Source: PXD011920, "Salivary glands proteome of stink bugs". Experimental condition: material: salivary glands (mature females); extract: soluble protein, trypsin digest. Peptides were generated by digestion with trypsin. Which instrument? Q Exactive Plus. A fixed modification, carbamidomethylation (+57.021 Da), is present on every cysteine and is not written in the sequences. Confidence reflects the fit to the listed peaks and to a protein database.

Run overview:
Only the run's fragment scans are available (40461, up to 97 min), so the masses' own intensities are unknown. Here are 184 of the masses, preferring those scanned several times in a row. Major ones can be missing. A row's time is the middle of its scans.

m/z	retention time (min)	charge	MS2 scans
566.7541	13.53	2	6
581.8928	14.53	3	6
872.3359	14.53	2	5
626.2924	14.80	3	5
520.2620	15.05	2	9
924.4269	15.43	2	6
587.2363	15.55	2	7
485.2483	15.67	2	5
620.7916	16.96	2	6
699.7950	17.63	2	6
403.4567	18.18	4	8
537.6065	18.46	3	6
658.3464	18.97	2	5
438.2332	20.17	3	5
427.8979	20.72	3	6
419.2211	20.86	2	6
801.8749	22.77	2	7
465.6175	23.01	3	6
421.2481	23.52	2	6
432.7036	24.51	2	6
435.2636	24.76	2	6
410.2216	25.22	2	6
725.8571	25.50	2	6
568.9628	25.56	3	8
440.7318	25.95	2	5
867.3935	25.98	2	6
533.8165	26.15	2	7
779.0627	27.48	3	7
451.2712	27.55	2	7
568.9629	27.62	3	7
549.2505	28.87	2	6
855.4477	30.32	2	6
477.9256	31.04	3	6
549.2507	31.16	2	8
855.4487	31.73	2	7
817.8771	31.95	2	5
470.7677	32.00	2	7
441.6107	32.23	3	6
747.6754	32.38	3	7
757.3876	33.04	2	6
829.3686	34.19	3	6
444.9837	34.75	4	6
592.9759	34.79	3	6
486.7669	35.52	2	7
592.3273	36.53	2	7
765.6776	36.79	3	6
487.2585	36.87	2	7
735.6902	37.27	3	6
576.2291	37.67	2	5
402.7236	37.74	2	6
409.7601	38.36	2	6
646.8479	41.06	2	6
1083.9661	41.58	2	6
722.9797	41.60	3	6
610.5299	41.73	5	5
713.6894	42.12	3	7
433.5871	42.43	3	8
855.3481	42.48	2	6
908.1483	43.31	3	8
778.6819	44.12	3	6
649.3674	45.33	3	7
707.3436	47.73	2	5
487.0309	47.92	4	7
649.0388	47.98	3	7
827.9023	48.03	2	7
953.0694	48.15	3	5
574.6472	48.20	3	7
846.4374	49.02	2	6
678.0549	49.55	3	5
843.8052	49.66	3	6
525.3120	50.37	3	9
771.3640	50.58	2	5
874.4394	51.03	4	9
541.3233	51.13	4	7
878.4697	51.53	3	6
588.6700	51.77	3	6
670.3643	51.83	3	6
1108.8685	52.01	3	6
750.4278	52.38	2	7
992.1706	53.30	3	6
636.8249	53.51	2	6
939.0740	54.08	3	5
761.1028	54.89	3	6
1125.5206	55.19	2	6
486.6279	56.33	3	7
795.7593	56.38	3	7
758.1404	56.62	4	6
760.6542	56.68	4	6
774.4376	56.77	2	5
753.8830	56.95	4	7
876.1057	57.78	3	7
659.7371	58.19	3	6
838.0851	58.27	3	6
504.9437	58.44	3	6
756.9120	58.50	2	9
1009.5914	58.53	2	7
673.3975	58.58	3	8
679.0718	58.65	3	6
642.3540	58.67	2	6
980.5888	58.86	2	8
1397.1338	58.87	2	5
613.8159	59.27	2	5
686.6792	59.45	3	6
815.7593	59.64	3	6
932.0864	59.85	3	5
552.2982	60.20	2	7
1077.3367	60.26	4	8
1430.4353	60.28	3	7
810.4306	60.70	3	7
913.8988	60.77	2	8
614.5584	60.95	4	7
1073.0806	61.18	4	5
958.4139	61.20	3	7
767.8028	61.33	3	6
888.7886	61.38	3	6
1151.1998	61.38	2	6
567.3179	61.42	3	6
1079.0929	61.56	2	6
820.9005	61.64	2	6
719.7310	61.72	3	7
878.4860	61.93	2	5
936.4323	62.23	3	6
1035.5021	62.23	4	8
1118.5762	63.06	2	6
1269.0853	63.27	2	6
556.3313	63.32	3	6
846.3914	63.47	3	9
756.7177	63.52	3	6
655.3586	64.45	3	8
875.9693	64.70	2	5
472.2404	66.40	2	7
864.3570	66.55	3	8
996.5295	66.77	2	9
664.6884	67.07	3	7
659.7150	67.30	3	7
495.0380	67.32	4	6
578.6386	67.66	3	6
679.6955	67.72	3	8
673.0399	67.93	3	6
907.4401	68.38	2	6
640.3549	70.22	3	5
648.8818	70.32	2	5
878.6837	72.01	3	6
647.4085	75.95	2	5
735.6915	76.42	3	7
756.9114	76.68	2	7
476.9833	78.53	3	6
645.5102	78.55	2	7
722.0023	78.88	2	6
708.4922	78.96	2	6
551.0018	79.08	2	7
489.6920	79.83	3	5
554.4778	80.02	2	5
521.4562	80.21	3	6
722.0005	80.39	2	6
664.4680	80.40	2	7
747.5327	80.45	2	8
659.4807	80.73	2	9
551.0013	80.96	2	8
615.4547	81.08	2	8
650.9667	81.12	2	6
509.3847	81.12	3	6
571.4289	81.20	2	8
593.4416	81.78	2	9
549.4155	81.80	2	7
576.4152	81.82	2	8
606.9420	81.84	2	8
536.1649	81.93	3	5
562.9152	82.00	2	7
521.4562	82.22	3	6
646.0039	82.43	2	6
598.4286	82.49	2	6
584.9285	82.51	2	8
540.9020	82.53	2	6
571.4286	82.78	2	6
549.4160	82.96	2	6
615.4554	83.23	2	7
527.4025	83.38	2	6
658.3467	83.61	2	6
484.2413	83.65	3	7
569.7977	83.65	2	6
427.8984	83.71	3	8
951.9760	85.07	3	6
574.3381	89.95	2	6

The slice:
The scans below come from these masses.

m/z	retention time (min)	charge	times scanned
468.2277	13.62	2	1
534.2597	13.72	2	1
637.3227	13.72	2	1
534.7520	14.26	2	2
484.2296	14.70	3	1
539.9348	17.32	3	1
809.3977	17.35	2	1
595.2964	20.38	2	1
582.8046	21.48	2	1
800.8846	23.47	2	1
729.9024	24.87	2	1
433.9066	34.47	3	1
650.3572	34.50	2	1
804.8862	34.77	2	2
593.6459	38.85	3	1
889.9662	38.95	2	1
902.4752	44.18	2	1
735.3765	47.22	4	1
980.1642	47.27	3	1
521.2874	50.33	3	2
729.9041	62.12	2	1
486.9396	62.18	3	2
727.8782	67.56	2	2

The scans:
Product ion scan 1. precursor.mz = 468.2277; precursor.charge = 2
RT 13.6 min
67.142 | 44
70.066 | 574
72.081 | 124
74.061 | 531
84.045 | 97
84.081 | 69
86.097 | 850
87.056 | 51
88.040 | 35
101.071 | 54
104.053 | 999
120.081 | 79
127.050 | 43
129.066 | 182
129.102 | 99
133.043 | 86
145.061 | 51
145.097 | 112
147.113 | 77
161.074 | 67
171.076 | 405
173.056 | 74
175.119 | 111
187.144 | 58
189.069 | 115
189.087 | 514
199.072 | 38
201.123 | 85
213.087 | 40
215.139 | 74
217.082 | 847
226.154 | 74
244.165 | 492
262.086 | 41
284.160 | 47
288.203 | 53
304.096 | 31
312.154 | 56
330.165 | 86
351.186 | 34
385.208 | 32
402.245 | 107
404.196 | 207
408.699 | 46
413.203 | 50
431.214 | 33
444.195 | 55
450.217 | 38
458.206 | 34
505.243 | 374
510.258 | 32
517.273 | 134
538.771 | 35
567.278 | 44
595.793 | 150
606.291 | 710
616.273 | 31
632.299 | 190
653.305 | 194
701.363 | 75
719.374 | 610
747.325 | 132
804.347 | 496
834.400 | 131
Best match: TDLTTCPK, probability 0.99
Matched peaks: 70.066: immonium P; 74.061: a1; 84.081: immonium K-NH3; 86.097: immonium L/I; 88.040: immonium D; 129.102: y1-H2O; 133.043: immonium C(cam); 147.113: y1; 187.144: internal LT-CO; 189.087: a2; 199.072: b2-H2O; 215.139: internal LT; 217.082: b2; 226.154: y2-H2O; 244.165: y2; 262.086: internal TC; 312.154: b3-H2O; 330.165: b3; 351.186: y6-H2O²⁺; 404.196: y3; 408.699: y7-H2O²⁺; 413.203: b4-H2O; 431.214: b4; 505.243: y4; 606.291: y5; 701.363: y6-H2O; 719.374: y6; 834.400: y7

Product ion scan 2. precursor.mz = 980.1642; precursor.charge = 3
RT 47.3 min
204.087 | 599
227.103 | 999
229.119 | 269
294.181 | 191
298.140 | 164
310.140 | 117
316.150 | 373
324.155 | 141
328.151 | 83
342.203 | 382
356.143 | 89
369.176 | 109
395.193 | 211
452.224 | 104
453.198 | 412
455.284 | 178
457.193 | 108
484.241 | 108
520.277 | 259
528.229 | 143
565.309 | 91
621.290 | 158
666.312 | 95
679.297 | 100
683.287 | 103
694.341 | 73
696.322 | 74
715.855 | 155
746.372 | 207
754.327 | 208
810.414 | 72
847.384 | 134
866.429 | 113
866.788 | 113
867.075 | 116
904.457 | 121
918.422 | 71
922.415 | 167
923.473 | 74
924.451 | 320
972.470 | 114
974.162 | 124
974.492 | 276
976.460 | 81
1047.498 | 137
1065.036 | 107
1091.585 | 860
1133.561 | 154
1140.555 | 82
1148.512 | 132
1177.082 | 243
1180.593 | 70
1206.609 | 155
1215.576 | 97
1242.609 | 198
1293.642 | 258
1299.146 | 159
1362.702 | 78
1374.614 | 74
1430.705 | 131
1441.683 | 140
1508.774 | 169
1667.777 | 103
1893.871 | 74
Best match: DLLLMSHLQETVQHSDPSTQILYNR, probability 0.85
Matched peaks: 229.119: b2; 342.203: b3; 452.224: y3; 455.284: b4; 565.309: y4; 715.855: y12²⁺; 746.372: b13-NH3²⁺; 810.414: b7; 866.429: y22³⁺; 924.451: b16²⁺; 974.162: p-H2O³⁺; 974.492: p-NH3³⁺; 1065.036: y18²⁺; 1091.585: y9; 1133.561: y19²⁺; 1177.082: y20²⁺; 1180.593: b10; 1206.609: y10; 1242.609: y21²⁺; 1293.642: y11; 1299.146: y22²⁺; 1362.702: b12-H2O; 1430.705: y12; 1508.774: b13

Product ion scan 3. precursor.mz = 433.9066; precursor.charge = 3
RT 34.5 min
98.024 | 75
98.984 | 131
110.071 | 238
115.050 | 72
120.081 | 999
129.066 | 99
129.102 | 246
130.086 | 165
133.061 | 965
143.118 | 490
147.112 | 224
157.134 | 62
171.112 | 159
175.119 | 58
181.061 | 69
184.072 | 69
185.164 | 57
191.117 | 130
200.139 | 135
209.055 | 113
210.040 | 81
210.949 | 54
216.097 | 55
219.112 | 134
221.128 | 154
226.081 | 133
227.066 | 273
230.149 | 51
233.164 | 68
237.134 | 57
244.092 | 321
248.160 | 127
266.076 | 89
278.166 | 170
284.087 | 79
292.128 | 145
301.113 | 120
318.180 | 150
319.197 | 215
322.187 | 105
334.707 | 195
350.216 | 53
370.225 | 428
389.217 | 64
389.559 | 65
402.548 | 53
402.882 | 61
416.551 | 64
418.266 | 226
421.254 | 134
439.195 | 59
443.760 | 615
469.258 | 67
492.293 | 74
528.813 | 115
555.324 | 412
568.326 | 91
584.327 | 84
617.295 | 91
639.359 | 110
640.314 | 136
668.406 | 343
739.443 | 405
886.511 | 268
Best match: DQGLFALHVATK, probability 0.99
Matched peaks: 110.071: immonium H; 120.081: immonium F; 129.102: y1-H2O; 130.086: y1-NH3; 143.118: internal GL-CO; 147.112: y1; 171.112: internal GL; 191.117: internal FA-CO; 216.097: a2; 219.112: internal FA; 226.081: b2-H2O; 227.066: b2-NH3; 230.149: y2-H2O; 237.134: internal HV; 244.092: b2; 248.160: y2; 278.166: y5²⁺; 284.087: b3-NH3; 301.113: b3; 318.180: internal GLF; 319.197: y3; 322.187: internal ALH; 334.707: y6²⁺; 350.216: internal LHV; 370.225: y7²⁺; 389.217: internal GLFA; 418.266: y4; 421.254: internal ALHV; 443.760: y8²⁺; 469.258: internal FALH; 528.813: y10²⁺; 555.324: y5; 584.327: y11-NH3²⁺; 668.406: y6; 739.443: y7; 886.511: y8

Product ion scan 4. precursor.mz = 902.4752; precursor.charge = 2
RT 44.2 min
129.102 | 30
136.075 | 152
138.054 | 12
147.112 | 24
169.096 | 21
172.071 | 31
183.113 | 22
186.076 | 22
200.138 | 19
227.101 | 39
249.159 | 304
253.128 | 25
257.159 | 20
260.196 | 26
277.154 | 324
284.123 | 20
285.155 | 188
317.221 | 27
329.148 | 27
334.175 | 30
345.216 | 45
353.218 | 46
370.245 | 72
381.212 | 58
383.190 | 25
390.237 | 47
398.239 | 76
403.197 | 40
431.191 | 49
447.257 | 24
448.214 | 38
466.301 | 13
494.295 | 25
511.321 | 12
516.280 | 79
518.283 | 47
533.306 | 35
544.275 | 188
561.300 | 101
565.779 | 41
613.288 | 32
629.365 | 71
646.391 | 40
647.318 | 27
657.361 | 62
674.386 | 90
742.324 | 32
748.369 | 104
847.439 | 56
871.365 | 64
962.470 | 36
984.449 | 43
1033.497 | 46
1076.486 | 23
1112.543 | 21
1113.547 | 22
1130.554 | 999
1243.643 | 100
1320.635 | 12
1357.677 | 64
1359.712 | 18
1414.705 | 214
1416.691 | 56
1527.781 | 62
Best match: unknown

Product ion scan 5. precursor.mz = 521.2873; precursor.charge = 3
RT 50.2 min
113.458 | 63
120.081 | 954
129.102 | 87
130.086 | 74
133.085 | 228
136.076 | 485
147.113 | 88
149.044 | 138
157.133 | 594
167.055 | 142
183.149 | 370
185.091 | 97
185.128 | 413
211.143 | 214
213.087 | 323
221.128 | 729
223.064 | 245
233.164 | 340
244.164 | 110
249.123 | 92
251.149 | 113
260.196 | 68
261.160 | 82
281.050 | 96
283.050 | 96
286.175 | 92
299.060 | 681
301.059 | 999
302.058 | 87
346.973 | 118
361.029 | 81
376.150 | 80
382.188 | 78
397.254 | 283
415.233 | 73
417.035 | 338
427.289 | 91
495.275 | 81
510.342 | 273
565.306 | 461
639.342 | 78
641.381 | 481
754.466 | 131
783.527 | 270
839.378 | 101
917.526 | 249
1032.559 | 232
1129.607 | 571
Best match: LATFPDYLMIHLK, probability 0.99
Matched peaks: 120.081: immonium F; 129.102: y1-H2O; 130.086: y1-NH3; 136.076: immonium Y; 147.113: y1; 157.133: a2; 185.091: internal PD-CO; 185.128: b2; 213.087: internal PD; 221.128: internal TF-CO; 249.123: internal TF; 251.149: internal IH; 260.196: y2; 286.175: b3; 376.150: internal PDY; 382.188: internal MIH; 397.254: y3; 415.233: b4-H2O; 495.275: internal LMIH; 510.342: y4; 565.306: y9²⁺; 641.381: y5; 754.466: y6; 917.526: y7; 1032.559: y8; 1129.607: y9

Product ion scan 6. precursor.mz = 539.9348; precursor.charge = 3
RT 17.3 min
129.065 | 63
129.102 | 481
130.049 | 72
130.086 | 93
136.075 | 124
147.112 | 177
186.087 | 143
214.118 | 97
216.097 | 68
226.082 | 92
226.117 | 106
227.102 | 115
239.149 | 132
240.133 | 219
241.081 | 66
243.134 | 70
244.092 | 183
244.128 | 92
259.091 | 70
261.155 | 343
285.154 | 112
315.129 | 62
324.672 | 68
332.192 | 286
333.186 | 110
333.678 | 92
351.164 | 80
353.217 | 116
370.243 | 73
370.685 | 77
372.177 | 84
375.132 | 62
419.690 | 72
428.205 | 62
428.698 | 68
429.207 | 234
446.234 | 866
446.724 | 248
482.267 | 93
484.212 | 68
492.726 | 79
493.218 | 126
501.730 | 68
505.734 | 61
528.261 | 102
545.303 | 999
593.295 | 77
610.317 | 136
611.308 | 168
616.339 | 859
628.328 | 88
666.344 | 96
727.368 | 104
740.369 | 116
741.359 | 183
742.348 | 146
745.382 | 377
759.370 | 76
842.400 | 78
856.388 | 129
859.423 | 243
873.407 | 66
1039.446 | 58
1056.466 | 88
Best match: QKIEEMNEAVNANK, probability 0.99
Matched peaks: 129.102: y1-H2O; 130.086: y1-NH3; 147.112: y1; 186.087: internal NA; 214.118: internal VN; 216.097: internal NE-CO; 226.082: internal NE-H2O; 239.149: b2-H2O; 240.133: b2-NH3; 241.081: internal EE-H2O; 243.134: internal IE; 244.092: internal NE; 244.128: y2-NH3; 259.091: internal EE; 261.155: y2; 285.154: internal AVN; 315.129: internal NEA; 332.192: y3; 353.217: b3-NH3; 370.243: b3; 372.177: internal IEE; 375.132: internal EMN; 428.205: b7-H2O²⁺; 428.698: b7-NH3²⁺; 429.207: y4-NH3; 446.234: y4; 492.726: b8-H2O²⁺; 493.218: b8-NH3²⁺; 501.730: b8²⁺; 545.303: y5; 610.317: b5-H2O; 616.339: y6; 628.328: b5; 727.368: y7-H2O; 741.359: b6-H2O; 742.348: b6-NH3; 745.382: y7; 759.370: b6; 842.400: y8-NH3; 856.388: b7-NH3; 859.423: y8; 873.407: b7; 1056.466: b9-NH3

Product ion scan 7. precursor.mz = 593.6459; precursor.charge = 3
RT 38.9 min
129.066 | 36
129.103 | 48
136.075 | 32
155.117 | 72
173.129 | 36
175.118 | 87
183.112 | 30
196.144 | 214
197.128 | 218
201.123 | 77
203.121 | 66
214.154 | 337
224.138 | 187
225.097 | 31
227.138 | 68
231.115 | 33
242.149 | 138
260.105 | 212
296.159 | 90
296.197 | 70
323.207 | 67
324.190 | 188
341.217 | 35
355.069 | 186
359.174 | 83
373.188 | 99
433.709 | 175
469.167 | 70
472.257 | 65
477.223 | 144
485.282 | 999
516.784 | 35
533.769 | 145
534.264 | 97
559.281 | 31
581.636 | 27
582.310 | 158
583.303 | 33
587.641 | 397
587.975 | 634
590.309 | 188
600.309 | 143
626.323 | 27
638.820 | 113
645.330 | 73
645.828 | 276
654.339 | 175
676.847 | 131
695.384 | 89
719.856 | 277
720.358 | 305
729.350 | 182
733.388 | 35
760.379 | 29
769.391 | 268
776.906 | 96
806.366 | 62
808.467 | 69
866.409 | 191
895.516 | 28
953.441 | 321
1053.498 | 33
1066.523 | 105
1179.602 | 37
Best match: QLVMQLLSHEDPNVR, probability 0.99
Matched peaks: 173.129: internal LS-CO; 175.118: y1; 183.112: internal LS-H2O; 201.123: internal LS; 203.121: internal VM-CO; 214.154: a2; 224.138: b2-H2O; 225.097: internal SH; 231.115: internal VM; 242.149: b2; 260.105: internal MQ; 323.207: b3-H2O; 324.190: b3-NH3; 341.217: b3; 359.174: internal VMQ; 373.188: internal MQL; 433.709: y7²⁺; 469.167: internal SHED; 472.257: b4; 477.223: y8²⁺; 485.282: y4; 516.784: b9-H2O²⁺; 533.769: y9²⁺; 582.310: b5-H2O; 587.641: p-H2O³⁺; 587.975: p-H2O³⁺ M+1; 590.309: b10²⁺; 600.309: b5; 638.820: b11-H2O²⁺; 645.330: y11-H2O²⁺; 645.828: y11-NH3²⁺; 654.339: y11²⁺; 695.384: b6-H2O; 719.856: y12²⁺; 720.358: y12²⁺ M+1; 729.350: y6; 760.379: y13-H2O²⁺; 769.391: y13²⁺; 808.467: b7-H2O; 866.409: y7; 953.441: y8; 1066.523: y9

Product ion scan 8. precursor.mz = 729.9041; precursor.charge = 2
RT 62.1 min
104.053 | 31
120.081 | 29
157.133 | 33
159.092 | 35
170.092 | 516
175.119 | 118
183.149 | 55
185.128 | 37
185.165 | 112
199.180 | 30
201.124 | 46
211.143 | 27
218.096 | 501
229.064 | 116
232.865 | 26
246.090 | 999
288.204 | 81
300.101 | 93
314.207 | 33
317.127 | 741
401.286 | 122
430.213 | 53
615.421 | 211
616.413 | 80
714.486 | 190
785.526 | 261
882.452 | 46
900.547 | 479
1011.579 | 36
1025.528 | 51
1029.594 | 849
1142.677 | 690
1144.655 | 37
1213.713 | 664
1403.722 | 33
Best match: NMALEDAVTLLLR, probability 0.99
Matched peaks: 104.053: immonium M; 157.133: internal AL-CO; 175.119: y1; 185.128: internal AL; 201.124: internal VT; 218.096: a2; 229.064: b2-NH3; 246.090: b2; 288.204: y2; 300.101: b3-NH3; 314.207: internal VTL; 317.127: b3; 401.286: y3; 430.213: b4; 615.421: y5; 714.486: y6; 785.526: y7; 900.547: y8; 1011.579: y9-H2O; 1029.594: y9; 1142.677: y10; 1213.713: y11

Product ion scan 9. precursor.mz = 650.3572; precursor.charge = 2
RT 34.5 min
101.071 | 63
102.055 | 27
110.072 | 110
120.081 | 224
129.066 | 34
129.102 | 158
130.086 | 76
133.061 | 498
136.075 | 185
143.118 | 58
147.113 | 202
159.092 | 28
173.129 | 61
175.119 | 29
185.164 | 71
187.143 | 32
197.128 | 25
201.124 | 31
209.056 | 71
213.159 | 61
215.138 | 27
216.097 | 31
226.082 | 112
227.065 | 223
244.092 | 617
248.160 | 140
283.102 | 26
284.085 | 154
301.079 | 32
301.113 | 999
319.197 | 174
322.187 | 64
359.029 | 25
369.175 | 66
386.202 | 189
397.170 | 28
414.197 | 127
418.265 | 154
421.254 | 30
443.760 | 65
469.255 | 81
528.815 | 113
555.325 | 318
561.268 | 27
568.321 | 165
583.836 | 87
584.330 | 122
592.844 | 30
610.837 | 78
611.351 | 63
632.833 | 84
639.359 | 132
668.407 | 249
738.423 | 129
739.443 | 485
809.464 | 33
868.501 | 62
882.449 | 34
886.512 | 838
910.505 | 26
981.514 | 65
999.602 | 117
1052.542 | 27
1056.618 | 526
Same neutral mass as scan 3, at another charge and at about the same time. Recurring here: scan 3's y3, y4, y5, y6, y7, y8, y8²⁺ and y10²⁺.
Best match: DQGLFALHVATK, probability 0.99
Matched peaks: 101.071: immonium Q; 110.072: immonium H; 120.081: immonium F; 129.102: y1-H2O; 130.086: y1-NH3; 147.113: y1; 216.097: a2; 226.082: b2-H2O; 227.065: b2-NH3; 244.092: b2; 248.160: y2; 283.102: b3-H2O; 284.085: b3-NH3; 301.113: b3; 319.197: y3; 322.187: internal ALH; 386.202: a4; 397.170: b4-NH3; 414.197: b4; 418.265: y4; 421.254: internal ALHV; 443.760: y8²⁺; 469.255: internal FALH; 528.815: y10²⁺; 555.325: y5; 561.268: b5; 583.836: y11-H2O²⁺; 584.330: y11-NH3²⁺; 592.844: y11²⁺; 668.407: y6; 739.443: y7; 868.501: y8-H2O; 882.449: b8; 886.512: y8; 981.514: b9; 999.602: y9; 1052.542: b10; 1056.618: y10

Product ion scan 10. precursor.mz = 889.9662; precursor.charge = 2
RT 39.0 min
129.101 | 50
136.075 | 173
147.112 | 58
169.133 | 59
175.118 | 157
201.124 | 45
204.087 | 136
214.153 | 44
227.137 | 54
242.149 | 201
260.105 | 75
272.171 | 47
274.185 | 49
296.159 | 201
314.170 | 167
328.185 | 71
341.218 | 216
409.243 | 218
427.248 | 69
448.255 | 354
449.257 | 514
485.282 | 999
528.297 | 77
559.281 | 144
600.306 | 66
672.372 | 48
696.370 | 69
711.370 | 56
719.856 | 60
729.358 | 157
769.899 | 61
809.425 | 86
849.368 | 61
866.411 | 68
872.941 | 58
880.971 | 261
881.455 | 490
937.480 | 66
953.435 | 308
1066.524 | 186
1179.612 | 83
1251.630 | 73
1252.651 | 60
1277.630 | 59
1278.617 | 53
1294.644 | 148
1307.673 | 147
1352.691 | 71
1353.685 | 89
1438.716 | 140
The same neutral mass as scan 7, at another charge and at about the same time. Shared peaks include that scan's b5, y1, y4, y6, y7, y8, y9 and y12²⁺.
Best match: QLVMQLLSHEDPNVR, probability 0.99
Matched peaks: 175.118: y1; 201.124: internal LS; 214.153: a2; 242.149: b2; 260.105: internal MQ; 274.185: y2; 341.218: b3; 485.282: y4; 600.306: b5; 696.370: b6-NH3; 719.856: y12²⁺; 729.358: y6; 866.411: y7; 880.971: p-H2O²⁺; 881.455: p-NH3²⁺; 953.435: y8; 1066.524: y9; 1179.612: b10; 1277.630: b11-NH3; 1294.644: b11; 1307.673: y11; 1438.716: y12

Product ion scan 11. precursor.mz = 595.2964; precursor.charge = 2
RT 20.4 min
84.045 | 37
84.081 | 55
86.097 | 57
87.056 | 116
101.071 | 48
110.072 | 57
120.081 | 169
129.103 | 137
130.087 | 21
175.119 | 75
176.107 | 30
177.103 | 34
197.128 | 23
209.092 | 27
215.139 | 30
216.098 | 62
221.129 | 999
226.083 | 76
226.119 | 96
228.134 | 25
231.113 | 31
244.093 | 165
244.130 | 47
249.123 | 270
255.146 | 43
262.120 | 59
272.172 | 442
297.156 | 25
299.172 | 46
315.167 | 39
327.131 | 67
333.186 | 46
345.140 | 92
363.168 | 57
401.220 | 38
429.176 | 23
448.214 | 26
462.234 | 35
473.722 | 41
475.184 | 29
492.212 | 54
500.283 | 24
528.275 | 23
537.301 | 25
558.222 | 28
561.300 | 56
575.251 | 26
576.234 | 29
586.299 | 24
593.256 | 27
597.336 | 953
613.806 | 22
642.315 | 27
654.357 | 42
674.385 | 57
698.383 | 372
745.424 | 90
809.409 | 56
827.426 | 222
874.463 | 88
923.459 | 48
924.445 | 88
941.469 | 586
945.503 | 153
Best match: TFNETPVEPR, probability 0.99
Matched peaks: 84.045: immonium E-H2O; 87.056: immonium N; 120.081: immonium F; 175.119: y1; 197.128: internal PV; 216.098: internal NE-CO; 221.129: a2; 226.083: internal NE-H2O; 231.113: b2-H2O; 244.093: internal NE; 249.123: b2; 255.146: y2-NH3; 262.120: internal FN; 272.172: y2; 299.172: y5²⁺; 327.131: internal NET-H2O; 345.140: internal NET; 363.168: b3; 462.234: y8-H2O²⁺; 475.184: b4-NH3; 492.212: b4; 500.283: y4; 575.251: b5-H2O; 576.234: b5-NH3; 593.256: b5; 597.336: y5; 698.383: y6; 809.409: y7-H2O; 827.426: y7; 923.459: y8-H2O; 924.445: y8-NH3; 941.469: y8

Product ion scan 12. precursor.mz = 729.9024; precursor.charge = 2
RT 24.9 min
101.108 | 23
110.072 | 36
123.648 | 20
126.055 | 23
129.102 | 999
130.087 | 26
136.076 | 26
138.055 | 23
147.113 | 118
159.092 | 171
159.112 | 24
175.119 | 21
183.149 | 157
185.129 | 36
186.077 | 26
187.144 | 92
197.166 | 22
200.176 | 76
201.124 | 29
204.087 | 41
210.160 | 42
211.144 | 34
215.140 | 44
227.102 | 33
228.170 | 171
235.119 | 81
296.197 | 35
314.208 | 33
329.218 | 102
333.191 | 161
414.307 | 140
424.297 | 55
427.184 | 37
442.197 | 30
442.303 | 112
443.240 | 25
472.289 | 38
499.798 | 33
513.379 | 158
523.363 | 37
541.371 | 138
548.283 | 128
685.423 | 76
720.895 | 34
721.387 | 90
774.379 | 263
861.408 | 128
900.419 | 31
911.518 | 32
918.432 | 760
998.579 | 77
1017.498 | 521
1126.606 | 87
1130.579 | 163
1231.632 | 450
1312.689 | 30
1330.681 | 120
Best match: KVTIVGSPESQWK, probability 0.99
Matched peaks: 101.108: a1; 129.102: y1-H2O; 130.087: y1-NH3; 147.113: y1; 159.092: immonium W; 187.144: internal TI-CO; 200.176: a2; 201.124: internal VT; 210.160: b2-H2O; 211.144: b2-NH3; 215.140: internal TI; 227.102: internal PE; 228.170: b2; 296.197: internal VTI-H2O; 314.208: internal VTI; 329.218: b3; 333.191: y2; 414.307: a4; 442.303: b4; 443.240: y3-H2O; 513.379: a5; 523.363: b5-H2O; 541.371: b5; 548.283: y4; 685.423: b7; 720.895: p-H2O²⁺; 721.387: p-NH3²⁺; 774.379: y6; 861.408: y7; 900.419: y8-H2O; 911.518: b9; 918.432: y8; 1017.498: y9; 1126.606: b11; 1130.579: y10; 1231.632: y11; 1312.689: b12

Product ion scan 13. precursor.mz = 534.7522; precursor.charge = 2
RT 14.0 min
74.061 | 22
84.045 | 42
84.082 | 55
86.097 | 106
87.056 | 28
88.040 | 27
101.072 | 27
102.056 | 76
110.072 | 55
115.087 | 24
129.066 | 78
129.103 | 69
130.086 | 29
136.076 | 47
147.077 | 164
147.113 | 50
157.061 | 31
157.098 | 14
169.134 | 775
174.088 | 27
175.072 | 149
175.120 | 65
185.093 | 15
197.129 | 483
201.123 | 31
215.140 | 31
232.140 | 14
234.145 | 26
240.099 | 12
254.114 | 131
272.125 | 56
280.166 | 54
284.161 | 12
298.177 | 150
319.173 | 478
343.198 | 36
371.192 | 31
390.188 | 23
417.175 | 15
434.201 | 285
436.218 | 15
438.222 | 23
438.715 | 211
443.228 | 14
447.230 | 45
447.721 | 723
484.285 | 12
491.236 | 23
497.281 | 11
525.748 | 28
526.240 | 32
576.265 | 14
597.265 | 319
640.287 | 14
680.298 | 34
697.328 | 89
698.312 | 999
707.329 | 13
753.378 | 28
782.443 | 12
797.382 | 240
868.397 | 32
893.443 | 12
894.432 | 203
Best match: SSPVTYN[Deamidated]SGR, probability 0.99
Matched peaks: 74.061: immonium T; 136.076: immonium Y; 147.077: a2; 157.061: b2-H2O; 157.098: internal SP-CO; 169.134: internal PV-CO; 175.072: b2; 175.120: y1; 185.093: internal SP; 197.129: internal PV; 201.123: internal VT; 232.140: y2; 254.114: b3-H2O; 272.125: b3; 280.166: internal PVT-H2O; 284.161: internal SPV; 298.177: internal PVT; 319.173: y3; 343.198: a4; 371.192: b4; 390.188: y7-H2O²⁺; 417.175: y4-NH3; 434.201: y4; 438.715: y8-H2O²⁺; 447.721: y8²⁺; 491.236: y9²⁺; 525.748: p-H2O²⁺; 526.240: p-NH3²⁺; 576.265: internal PVTYN[Deamidated]; 597.265: y5; 680.298: y6-H2O; 698.312: y6; 797.382: y7; 894.432: y8

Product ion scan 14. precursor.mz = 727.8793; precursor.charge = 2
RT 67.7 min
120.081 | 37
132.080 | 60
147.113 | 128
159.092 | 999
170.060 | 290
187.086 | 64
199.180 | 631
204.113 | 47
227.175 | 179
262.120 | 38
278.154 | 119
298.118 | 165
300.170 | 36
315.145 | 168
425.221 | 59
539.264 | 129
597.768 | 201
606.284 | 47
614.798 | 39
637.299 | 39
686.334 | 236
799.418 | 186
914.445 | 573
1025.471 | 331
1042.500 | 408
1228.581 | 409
Best match: LLWQDLFNFMK, probability 0.99
Matched peaks: 120.081: immonium F; 147.113: y1; 159.092: immonium W; 199.180: a2; 227.175: b2; 262.120: internal FN; 278.154: y2; 300.170: internal LW; 315.145: internal WQ; 425.221: y3; 539.264: y4; 606.284: y9-NH3²⁺; 614.798: y9²⁺; 686.334: y5; 799.418: y6; 914.445: y7; 1025.471: y8-NH3; 1042.500: y8; 1228.581: y9

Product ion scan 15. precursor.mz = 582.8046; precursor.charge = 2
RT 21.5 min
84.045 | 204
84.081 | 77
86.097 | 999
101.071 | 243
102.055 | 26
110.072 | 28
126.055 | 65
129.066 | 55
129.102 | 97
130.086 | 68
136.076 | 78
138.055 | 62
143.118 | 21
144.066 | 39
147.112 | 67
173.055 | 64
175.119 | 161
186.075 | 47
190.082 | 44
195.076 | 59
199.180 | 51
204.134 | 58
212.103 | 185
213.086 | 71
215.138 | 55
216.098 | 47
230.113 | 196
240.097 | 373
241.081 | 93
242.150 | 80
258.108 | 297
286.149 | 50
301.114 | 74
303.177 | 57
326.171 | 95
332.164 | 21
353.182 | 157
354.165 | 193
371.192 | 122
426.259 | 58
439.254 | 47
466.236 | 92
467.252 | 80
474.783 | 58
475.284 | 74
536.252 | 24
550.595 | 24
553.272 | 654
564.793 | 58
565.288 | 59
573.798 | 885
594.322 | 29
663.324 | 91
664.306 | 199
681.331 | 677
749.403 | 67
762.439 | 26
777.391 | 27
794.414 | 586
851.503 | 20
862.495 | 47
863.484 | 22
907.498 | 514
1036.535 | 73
Best match: QEILQSYQR, probability 0.99
Matched peaks: 84.045: immonium E-H2O; 86.097: immonium L/I; 101.071: a1; 102.055: immonium E; 136.076: immonium Y; 175.119: y1; 216.098: internal QS; 230.113: a2; 240.097: b2-H2O; 241.081: b2-NH3; 242.150: internal LQ; 258.108: b2; 286.149: y2-NH3; 303.177: y2; 332.164: y5-H2O²⁺; 353.182: b3-H2O; 354.165: b3-NH3; 371.192: b3; 466.236: y3; 467.252: b4-NH3; 553.272: y4; 573.798: p-H2O²⁺; 594.322: b5-H2O; 663.324: y5-H2O; 664.306: y5-NH3; 681.331: y5; 777.391: y6-NH3; 794.414: y6; 907.498: y7; 1036.535: y8

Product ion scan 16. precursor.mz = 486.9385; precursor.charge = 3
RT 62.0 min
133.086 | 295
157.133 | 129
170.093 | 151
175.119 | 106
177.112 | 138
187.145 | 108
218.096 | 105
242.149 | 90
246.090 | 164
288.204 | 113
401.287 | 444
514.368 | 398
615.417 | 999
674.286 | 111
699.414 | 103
The same neutral mass as scan 8, in a different charge state and at about the same time. The peaks in common include that scan's b2, y1, y2, y3 and y5.
Best match: NMALEDAVTLLLR, probability 0.99
Matched peaks: 175.119: y1; 218.096: a2; 246.090: b2; 288.204: y2; 401.287: y3; 514.368: y4; 615.417: y5; 674.286: b6

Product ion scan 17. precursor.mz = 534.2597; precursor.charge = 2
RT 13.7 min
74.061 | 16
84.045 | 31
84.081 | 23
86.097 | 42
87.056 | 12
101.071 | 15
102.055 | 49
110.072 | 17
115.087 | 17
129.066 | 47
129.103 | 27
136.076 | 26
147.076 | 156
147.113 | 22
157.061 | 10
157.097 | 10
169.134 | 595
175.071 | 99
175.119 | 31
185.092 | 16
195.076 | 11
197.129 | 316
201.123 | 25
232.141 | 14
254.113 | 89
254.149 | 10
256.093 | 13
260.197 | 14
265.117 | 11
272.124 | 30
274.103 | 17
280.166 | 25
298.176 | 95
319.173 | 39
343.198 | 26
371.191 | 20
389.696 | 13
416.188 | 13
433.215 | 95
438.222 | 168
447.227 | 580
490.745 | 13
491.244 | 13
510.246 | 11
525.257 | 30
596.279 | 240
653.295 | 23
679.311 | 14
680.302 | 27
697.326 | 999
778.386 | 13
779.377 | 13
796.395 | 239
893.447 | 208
Compared with scan 13, this peptide measures about 0.99 Da lighter. The peaks in common include scan 13's b2, b3, b4, y1, y2 and y3. Moved by the same mass: scan 13's y4 to 433.215, y5 to 596.279, y6 to 697.326, y7 to 796.395, y8 to 893.447.
Best match: SSPVTYNSGR, probability 0.99
Matched peaks: 74.061: immonium T; 87.056: immonium N; 136.076: immonium Y; 147.076: a2; 157.061: b2-H2O; 157.097: internal SP-CO; 169.134: internal PV-CO; 175.071: b2; 175.119: y1; 185.092: internal SP; 197.129: internal PV; 201.123: internal VT; 232.141: y2; 254.113: b3-H2O; 265.117: internal TY; 272.124: b3; 280.166: internal PVT-H2O; 298.176: internal PVT; 319.173: y3; 343.198: a4; 371.191: b4; 389.696: y7-H2O²⁺; 416.188: y4-NH3; 433.215: y4; 438.222: y8-H2O²⁺; 447.227: y8²⁺; 490.745: y9²⁺; 491.244: y9²⁺ M+1; 525.257: p-H2O²⁺; 596.279: y5; 679.311: y6-H2O; 680.302: y6-NH3; 697.326: y6; 778.386: y7-H2O; 796.395: y7; 893.447: y8

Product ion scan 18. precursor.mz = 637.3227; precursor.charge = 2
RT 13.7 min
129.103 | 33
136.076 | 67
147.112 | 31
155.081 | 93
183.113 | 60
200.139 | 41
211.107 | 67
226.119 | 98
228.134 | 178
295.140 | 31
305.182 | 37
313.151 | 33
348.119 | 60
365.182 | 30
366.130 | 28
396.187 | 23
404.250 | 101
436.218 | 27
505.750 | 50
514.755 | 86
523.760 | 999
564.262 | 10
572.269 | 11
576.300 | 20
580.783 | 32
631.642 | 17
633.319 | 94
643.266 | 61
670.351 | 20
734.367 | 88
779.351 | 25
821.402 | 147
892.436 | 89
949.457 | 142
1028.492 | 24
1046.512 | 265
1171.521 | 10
Best match: no peptide assigned

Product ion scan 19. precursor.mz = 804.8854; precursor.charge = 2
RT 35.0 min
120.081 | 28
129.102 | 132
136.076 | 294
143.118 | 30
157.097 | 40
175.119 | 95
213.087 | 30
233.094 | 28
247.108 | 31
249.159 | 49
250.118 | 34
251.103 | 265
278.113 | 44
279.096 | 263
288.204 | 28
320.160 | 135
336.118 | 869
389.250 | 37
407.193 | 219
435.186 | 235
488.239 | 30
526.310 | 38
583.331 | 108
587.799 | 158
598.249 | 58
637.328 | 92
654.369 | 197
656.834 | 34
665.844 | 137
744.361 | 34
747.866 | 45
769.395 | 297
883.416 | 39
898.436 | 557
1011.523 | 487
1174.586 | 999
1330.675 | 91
Best match: DYGVYLEDAGHTLR, probability 0.99
Matched peaks: 129.102: internal GV-CO; 136.076: immonium Y; 157.097: internal GV; 175.119: y1; 251.103: a2; 279.096: b2; 288.204: y2; 320.160: internal YGV; 336.118: b3; 389.250: y3; 407.193: a4; 435.186: b4; 526.310: y4; 583.331: y5; 587.799: y10²⁺; 598.249: b5; 637.328: y11²⁺; 654.369: y6; 656.834: y12-H2O²⁺; 665.844: y12²⁺; 769.395: y7; 898.436: y8; 1011.523: y9; 1174.586: y10; 1330.675: y12

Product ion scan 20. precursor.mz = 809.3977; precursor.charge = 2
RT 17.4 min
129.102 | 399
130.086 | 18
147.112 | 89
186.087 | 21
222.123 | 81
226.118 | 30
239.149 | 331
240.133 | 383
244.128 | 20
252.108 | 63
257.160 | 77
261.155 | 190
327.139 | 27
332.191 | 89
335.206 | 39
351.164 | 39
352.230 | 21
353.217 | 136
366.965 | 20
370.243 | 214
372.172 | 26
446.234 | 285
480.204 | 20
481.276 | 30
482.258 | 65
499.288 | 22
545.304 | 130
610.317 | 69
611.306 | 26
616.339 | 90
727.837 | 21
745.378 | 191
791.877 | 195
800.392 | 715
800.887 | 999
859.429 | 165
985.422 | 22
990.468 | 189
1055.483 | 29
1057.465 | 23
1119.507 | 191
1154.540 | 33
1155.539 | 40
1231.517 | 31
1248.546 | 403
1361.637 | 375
The same neutral mass as scan 6, at another charge and at about the same time. Shared peaks include that scan's y1, y2, y3, y4, y5, y6, y7 and y8.
Best match: QKIEEMNEAVNANK, probability 0.99
Matched peaks: 129.102: y1-H2O; 130.086: y1-NH3; 147.112: y1; 186.087: internal NA; 239.149: b2-H2O; 240.133: b2-NH3; 244.128: y2-NH3; 257.160: b2; 261.155: y2; 332.191: y3; 352.230: b3-H2O; 353.217: b3-NH3; 370.243: b3; 446.234: y4; 481.276: b4-H2O; 482.258: b4-NH3; 499.288: b4; 545.304: y5; 610.317: b5-H2O; 611.306: b5-NH3; 616.339: y6; 727.837: b13-NH3²⁺; 745.378: y7; 800.392: p-H2O²⁺; 800.887: p-NH3²⁺; 859.429: y8; 985.422: b8-NH3; 990.468: y9; 1055.483: b9-H2O; 1119.507: y10; 1154.540: b10-H2O; 1155.539: b10-NH3; 1231.517: y11-NH3; 1248.546: y11; 1361.637: y12

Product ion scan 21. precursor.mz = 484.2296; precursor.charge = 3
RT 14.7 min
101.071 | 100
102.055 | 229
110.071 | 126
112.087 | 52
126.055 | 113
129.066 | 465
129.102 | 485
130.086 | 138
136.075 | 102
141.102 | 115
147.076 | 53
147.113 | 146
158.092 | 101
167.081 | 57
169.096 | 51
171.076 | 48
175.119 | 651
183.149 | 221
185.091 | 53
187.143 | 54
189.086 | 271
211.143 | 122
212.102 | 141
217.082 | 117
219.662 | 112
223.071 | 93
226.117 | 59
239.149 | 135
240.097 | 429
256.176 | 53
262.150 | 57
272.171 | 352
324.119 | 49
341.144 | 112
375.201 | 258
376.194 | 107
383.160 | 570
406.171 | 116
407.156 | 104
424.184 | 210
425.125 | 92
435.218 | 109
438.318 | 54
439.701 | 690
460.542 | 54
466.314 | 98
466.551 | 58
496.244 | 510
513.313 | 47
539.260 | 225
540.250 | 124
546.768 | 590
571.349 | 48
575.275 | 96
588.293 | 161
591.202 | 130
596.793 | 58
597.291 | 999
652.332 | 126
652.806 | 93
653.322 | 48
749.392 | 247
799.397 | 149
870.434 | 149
Best match: unknown

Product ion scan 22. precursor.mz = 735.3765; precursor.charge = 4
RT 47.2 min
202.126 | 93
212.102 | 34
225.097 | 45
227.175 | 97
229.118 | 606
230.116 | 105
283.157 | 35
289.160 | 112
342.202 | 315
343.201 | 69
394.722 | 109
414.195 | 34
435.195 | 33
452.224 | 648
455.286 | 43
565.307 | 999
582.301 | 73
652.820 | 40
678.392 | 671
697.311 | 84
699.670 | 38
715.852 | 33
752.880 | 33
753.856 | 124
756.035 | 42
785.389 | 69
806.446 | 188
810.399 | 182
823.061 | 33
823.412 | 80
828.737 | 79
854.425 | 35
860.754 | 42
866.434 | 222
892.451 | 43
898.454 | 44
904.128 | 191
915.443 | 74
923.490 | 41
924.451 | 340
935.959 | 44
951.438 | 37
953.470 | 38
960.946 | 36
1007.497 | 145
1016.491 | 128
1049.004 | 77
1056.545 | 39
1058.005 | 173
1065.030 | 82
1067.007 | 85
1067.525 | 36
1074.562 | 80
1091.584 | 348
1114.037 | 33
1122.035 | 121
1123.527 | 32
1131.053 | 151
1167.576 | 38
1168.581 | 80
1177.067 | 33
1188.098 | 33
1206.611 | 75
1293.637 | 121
Same neutral mass as scan 2, at another charge and at about the same time. Recurring here: scan 2's y4, y9, y10, y11, y12²⁺, y18²⁺, y20²⁺ and y22³⁺.
Best match: DLLLMSHLQETVQHSDPSTQILYNR, probability 0.85
Matched peaks: 225.097: internal SH; 227.175: internal LL; 229.118: b2; 283.157: y4²⁺; 289.160: y2; 342.202: b3; 414.195: internal PSTQ; 435.195: y3-NH3; 452.224: y3; 455.286: b4; 565.307: y4; 582.301: b10-NH3²⁺; 678.392: y5; 715.852: y12²⁺; 756.035: y19³⁺; 806.446: y6; 823.412: b14²⁺; 828.737: y21³⁺; 866.434: y22³⁺; 904.128: y23³⁺; 915.443: b16-H2O²⁺; 923.490: b8; 924.451: b16²⁺; 935.959: y16-NH3²⁺; 1007.497: b18-H2O²⁺; 1016.491: b18²⁺; 1058.005: b19-H2O²⁺; 1065.030: y18²⁺; 1067.007: b19²⁺; 1074.562: y9-NH3; 1091.584: y9; 1122.035: b20-H2O²⁺; 1131.053: b20²⁺; 1168.581: y20-NH3²⁺; 1177.067: y20²⁺; 1206.611: y10; 1293.637: y11

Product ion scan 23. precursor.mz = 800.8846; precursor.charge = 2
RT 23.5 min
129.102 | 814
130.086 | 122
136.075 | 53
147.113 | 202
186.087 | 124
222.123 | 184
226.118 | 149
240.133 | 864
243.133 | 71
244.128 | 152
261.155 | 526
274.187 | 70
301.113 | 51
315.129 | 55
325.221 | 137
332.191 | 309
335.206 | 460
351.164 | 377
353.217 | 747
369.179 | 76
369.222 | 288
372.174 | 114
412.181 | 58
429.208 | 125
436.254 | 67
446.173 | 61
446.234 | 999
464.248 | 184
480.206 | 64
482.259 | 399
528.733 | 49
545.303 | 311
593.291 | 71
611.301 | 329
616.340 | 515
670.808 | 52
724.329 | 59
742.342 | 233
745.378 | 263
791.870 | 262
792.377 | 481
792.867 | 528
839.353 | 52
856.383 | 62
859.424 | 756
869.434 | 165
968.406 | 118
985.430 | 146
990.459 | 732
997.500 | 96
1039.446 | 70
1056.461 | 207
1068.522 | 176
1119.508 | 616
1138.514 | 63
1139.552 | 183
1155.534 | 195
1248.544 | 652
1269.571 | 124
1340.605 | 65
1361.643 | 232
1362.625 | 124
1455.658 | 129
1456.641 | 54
Compared with scan 20, this peptide measures about 17.03 Da lighter. Recurring here: scan 20's y5, y6, y7, y8, y9, y10, y11 and y12. Moved by the same mass: scan 20's b2 to 240.133, b3 to 353.217, b4 to 482.259.
Best match: [Gln->pyro-Glu]-QKIEEMNEAVNANK, probability 0.99
Matched peaks: 129.102: y1-H2O; 130.086: y1-NH3; 147.113: y1; 186.087: internal NA; 222.123: b2-H2O; 240.133: b2; 243.133: internal IE; 244.128: y2-NH3; 261.155: y2; 315.129: internal NEA; 325.221: a3; 332.191: y3; 335.206: b3-H2O; 353.217: b3; 372.174: internal IEE; 429.208: y4-NH3; 446.234: y4; 464.248: b4-H2O; 482.259: b4; 528.733: b9²⁺; 545.303: y5; 593.291: b5-H2O; 611.301: b5; 616.340: y6; 670.808: b12²⁺; 724.329: b6-H2O; 742.342: b6; 745.378: y7; 791.870: p-H2O²⁺; 792.377: p-NH3²⁺; 839.353: b7-NH3; 856.383: b7; 859.424: y8; 968.406: b8-NH3; 985.430: b8; 990.459: y9; 1039.446: b9-NH3; 1056.461: b9; 1119.508: y10; 1138.514: b10-NH3; 1155.534: b10; 1248.544: y11; 1269.571: b11; 1340.605: b12; 1361.643: y12

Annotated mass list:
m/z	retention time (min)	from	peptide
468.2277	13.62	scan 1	TDLTTCPK
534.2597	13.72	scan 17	SSPVTYNSGR
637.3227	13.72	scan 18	unlabelled
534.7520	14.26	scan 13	SSPVTYN[Deamidated]SGR
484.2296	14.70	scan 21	unlabelled
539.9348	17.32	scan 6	QKIEEMNEAVNANK
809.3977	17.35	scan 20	QKIEEMNEAVNANK
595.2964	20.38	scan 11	TFNETPVEPR
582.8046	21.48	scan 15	QEILQSYQR
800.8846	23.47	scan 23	[Gln->pyro-Glu]-QKIEEMNEAVNANK
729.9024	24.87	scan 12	KVTIVGSPESQWK
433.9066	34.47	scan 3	DQGLFALHVATK
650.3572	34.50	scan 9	DQGLFALHVATK
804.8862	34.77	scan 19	DYGVYLEDAGHTLR
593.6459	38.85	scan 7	QLVMQLLSHEDPNVR
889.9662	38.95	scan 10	QLVMQLLSHEDPNVR
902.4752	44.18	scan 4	unlabelled
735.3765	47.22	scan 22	DLLLMSHLQETVQHSDPSTQILYNR
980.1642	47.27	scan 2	DLLLMSHLQETVQHSDPSTQILYNR
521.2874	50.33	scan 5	LATFPDYLMIHLK
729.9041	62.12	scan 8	NMALEDAVTLLLR
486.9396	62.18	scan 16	NMALEDAVTLLLR
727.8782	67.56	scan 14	LLWQDLFNFMK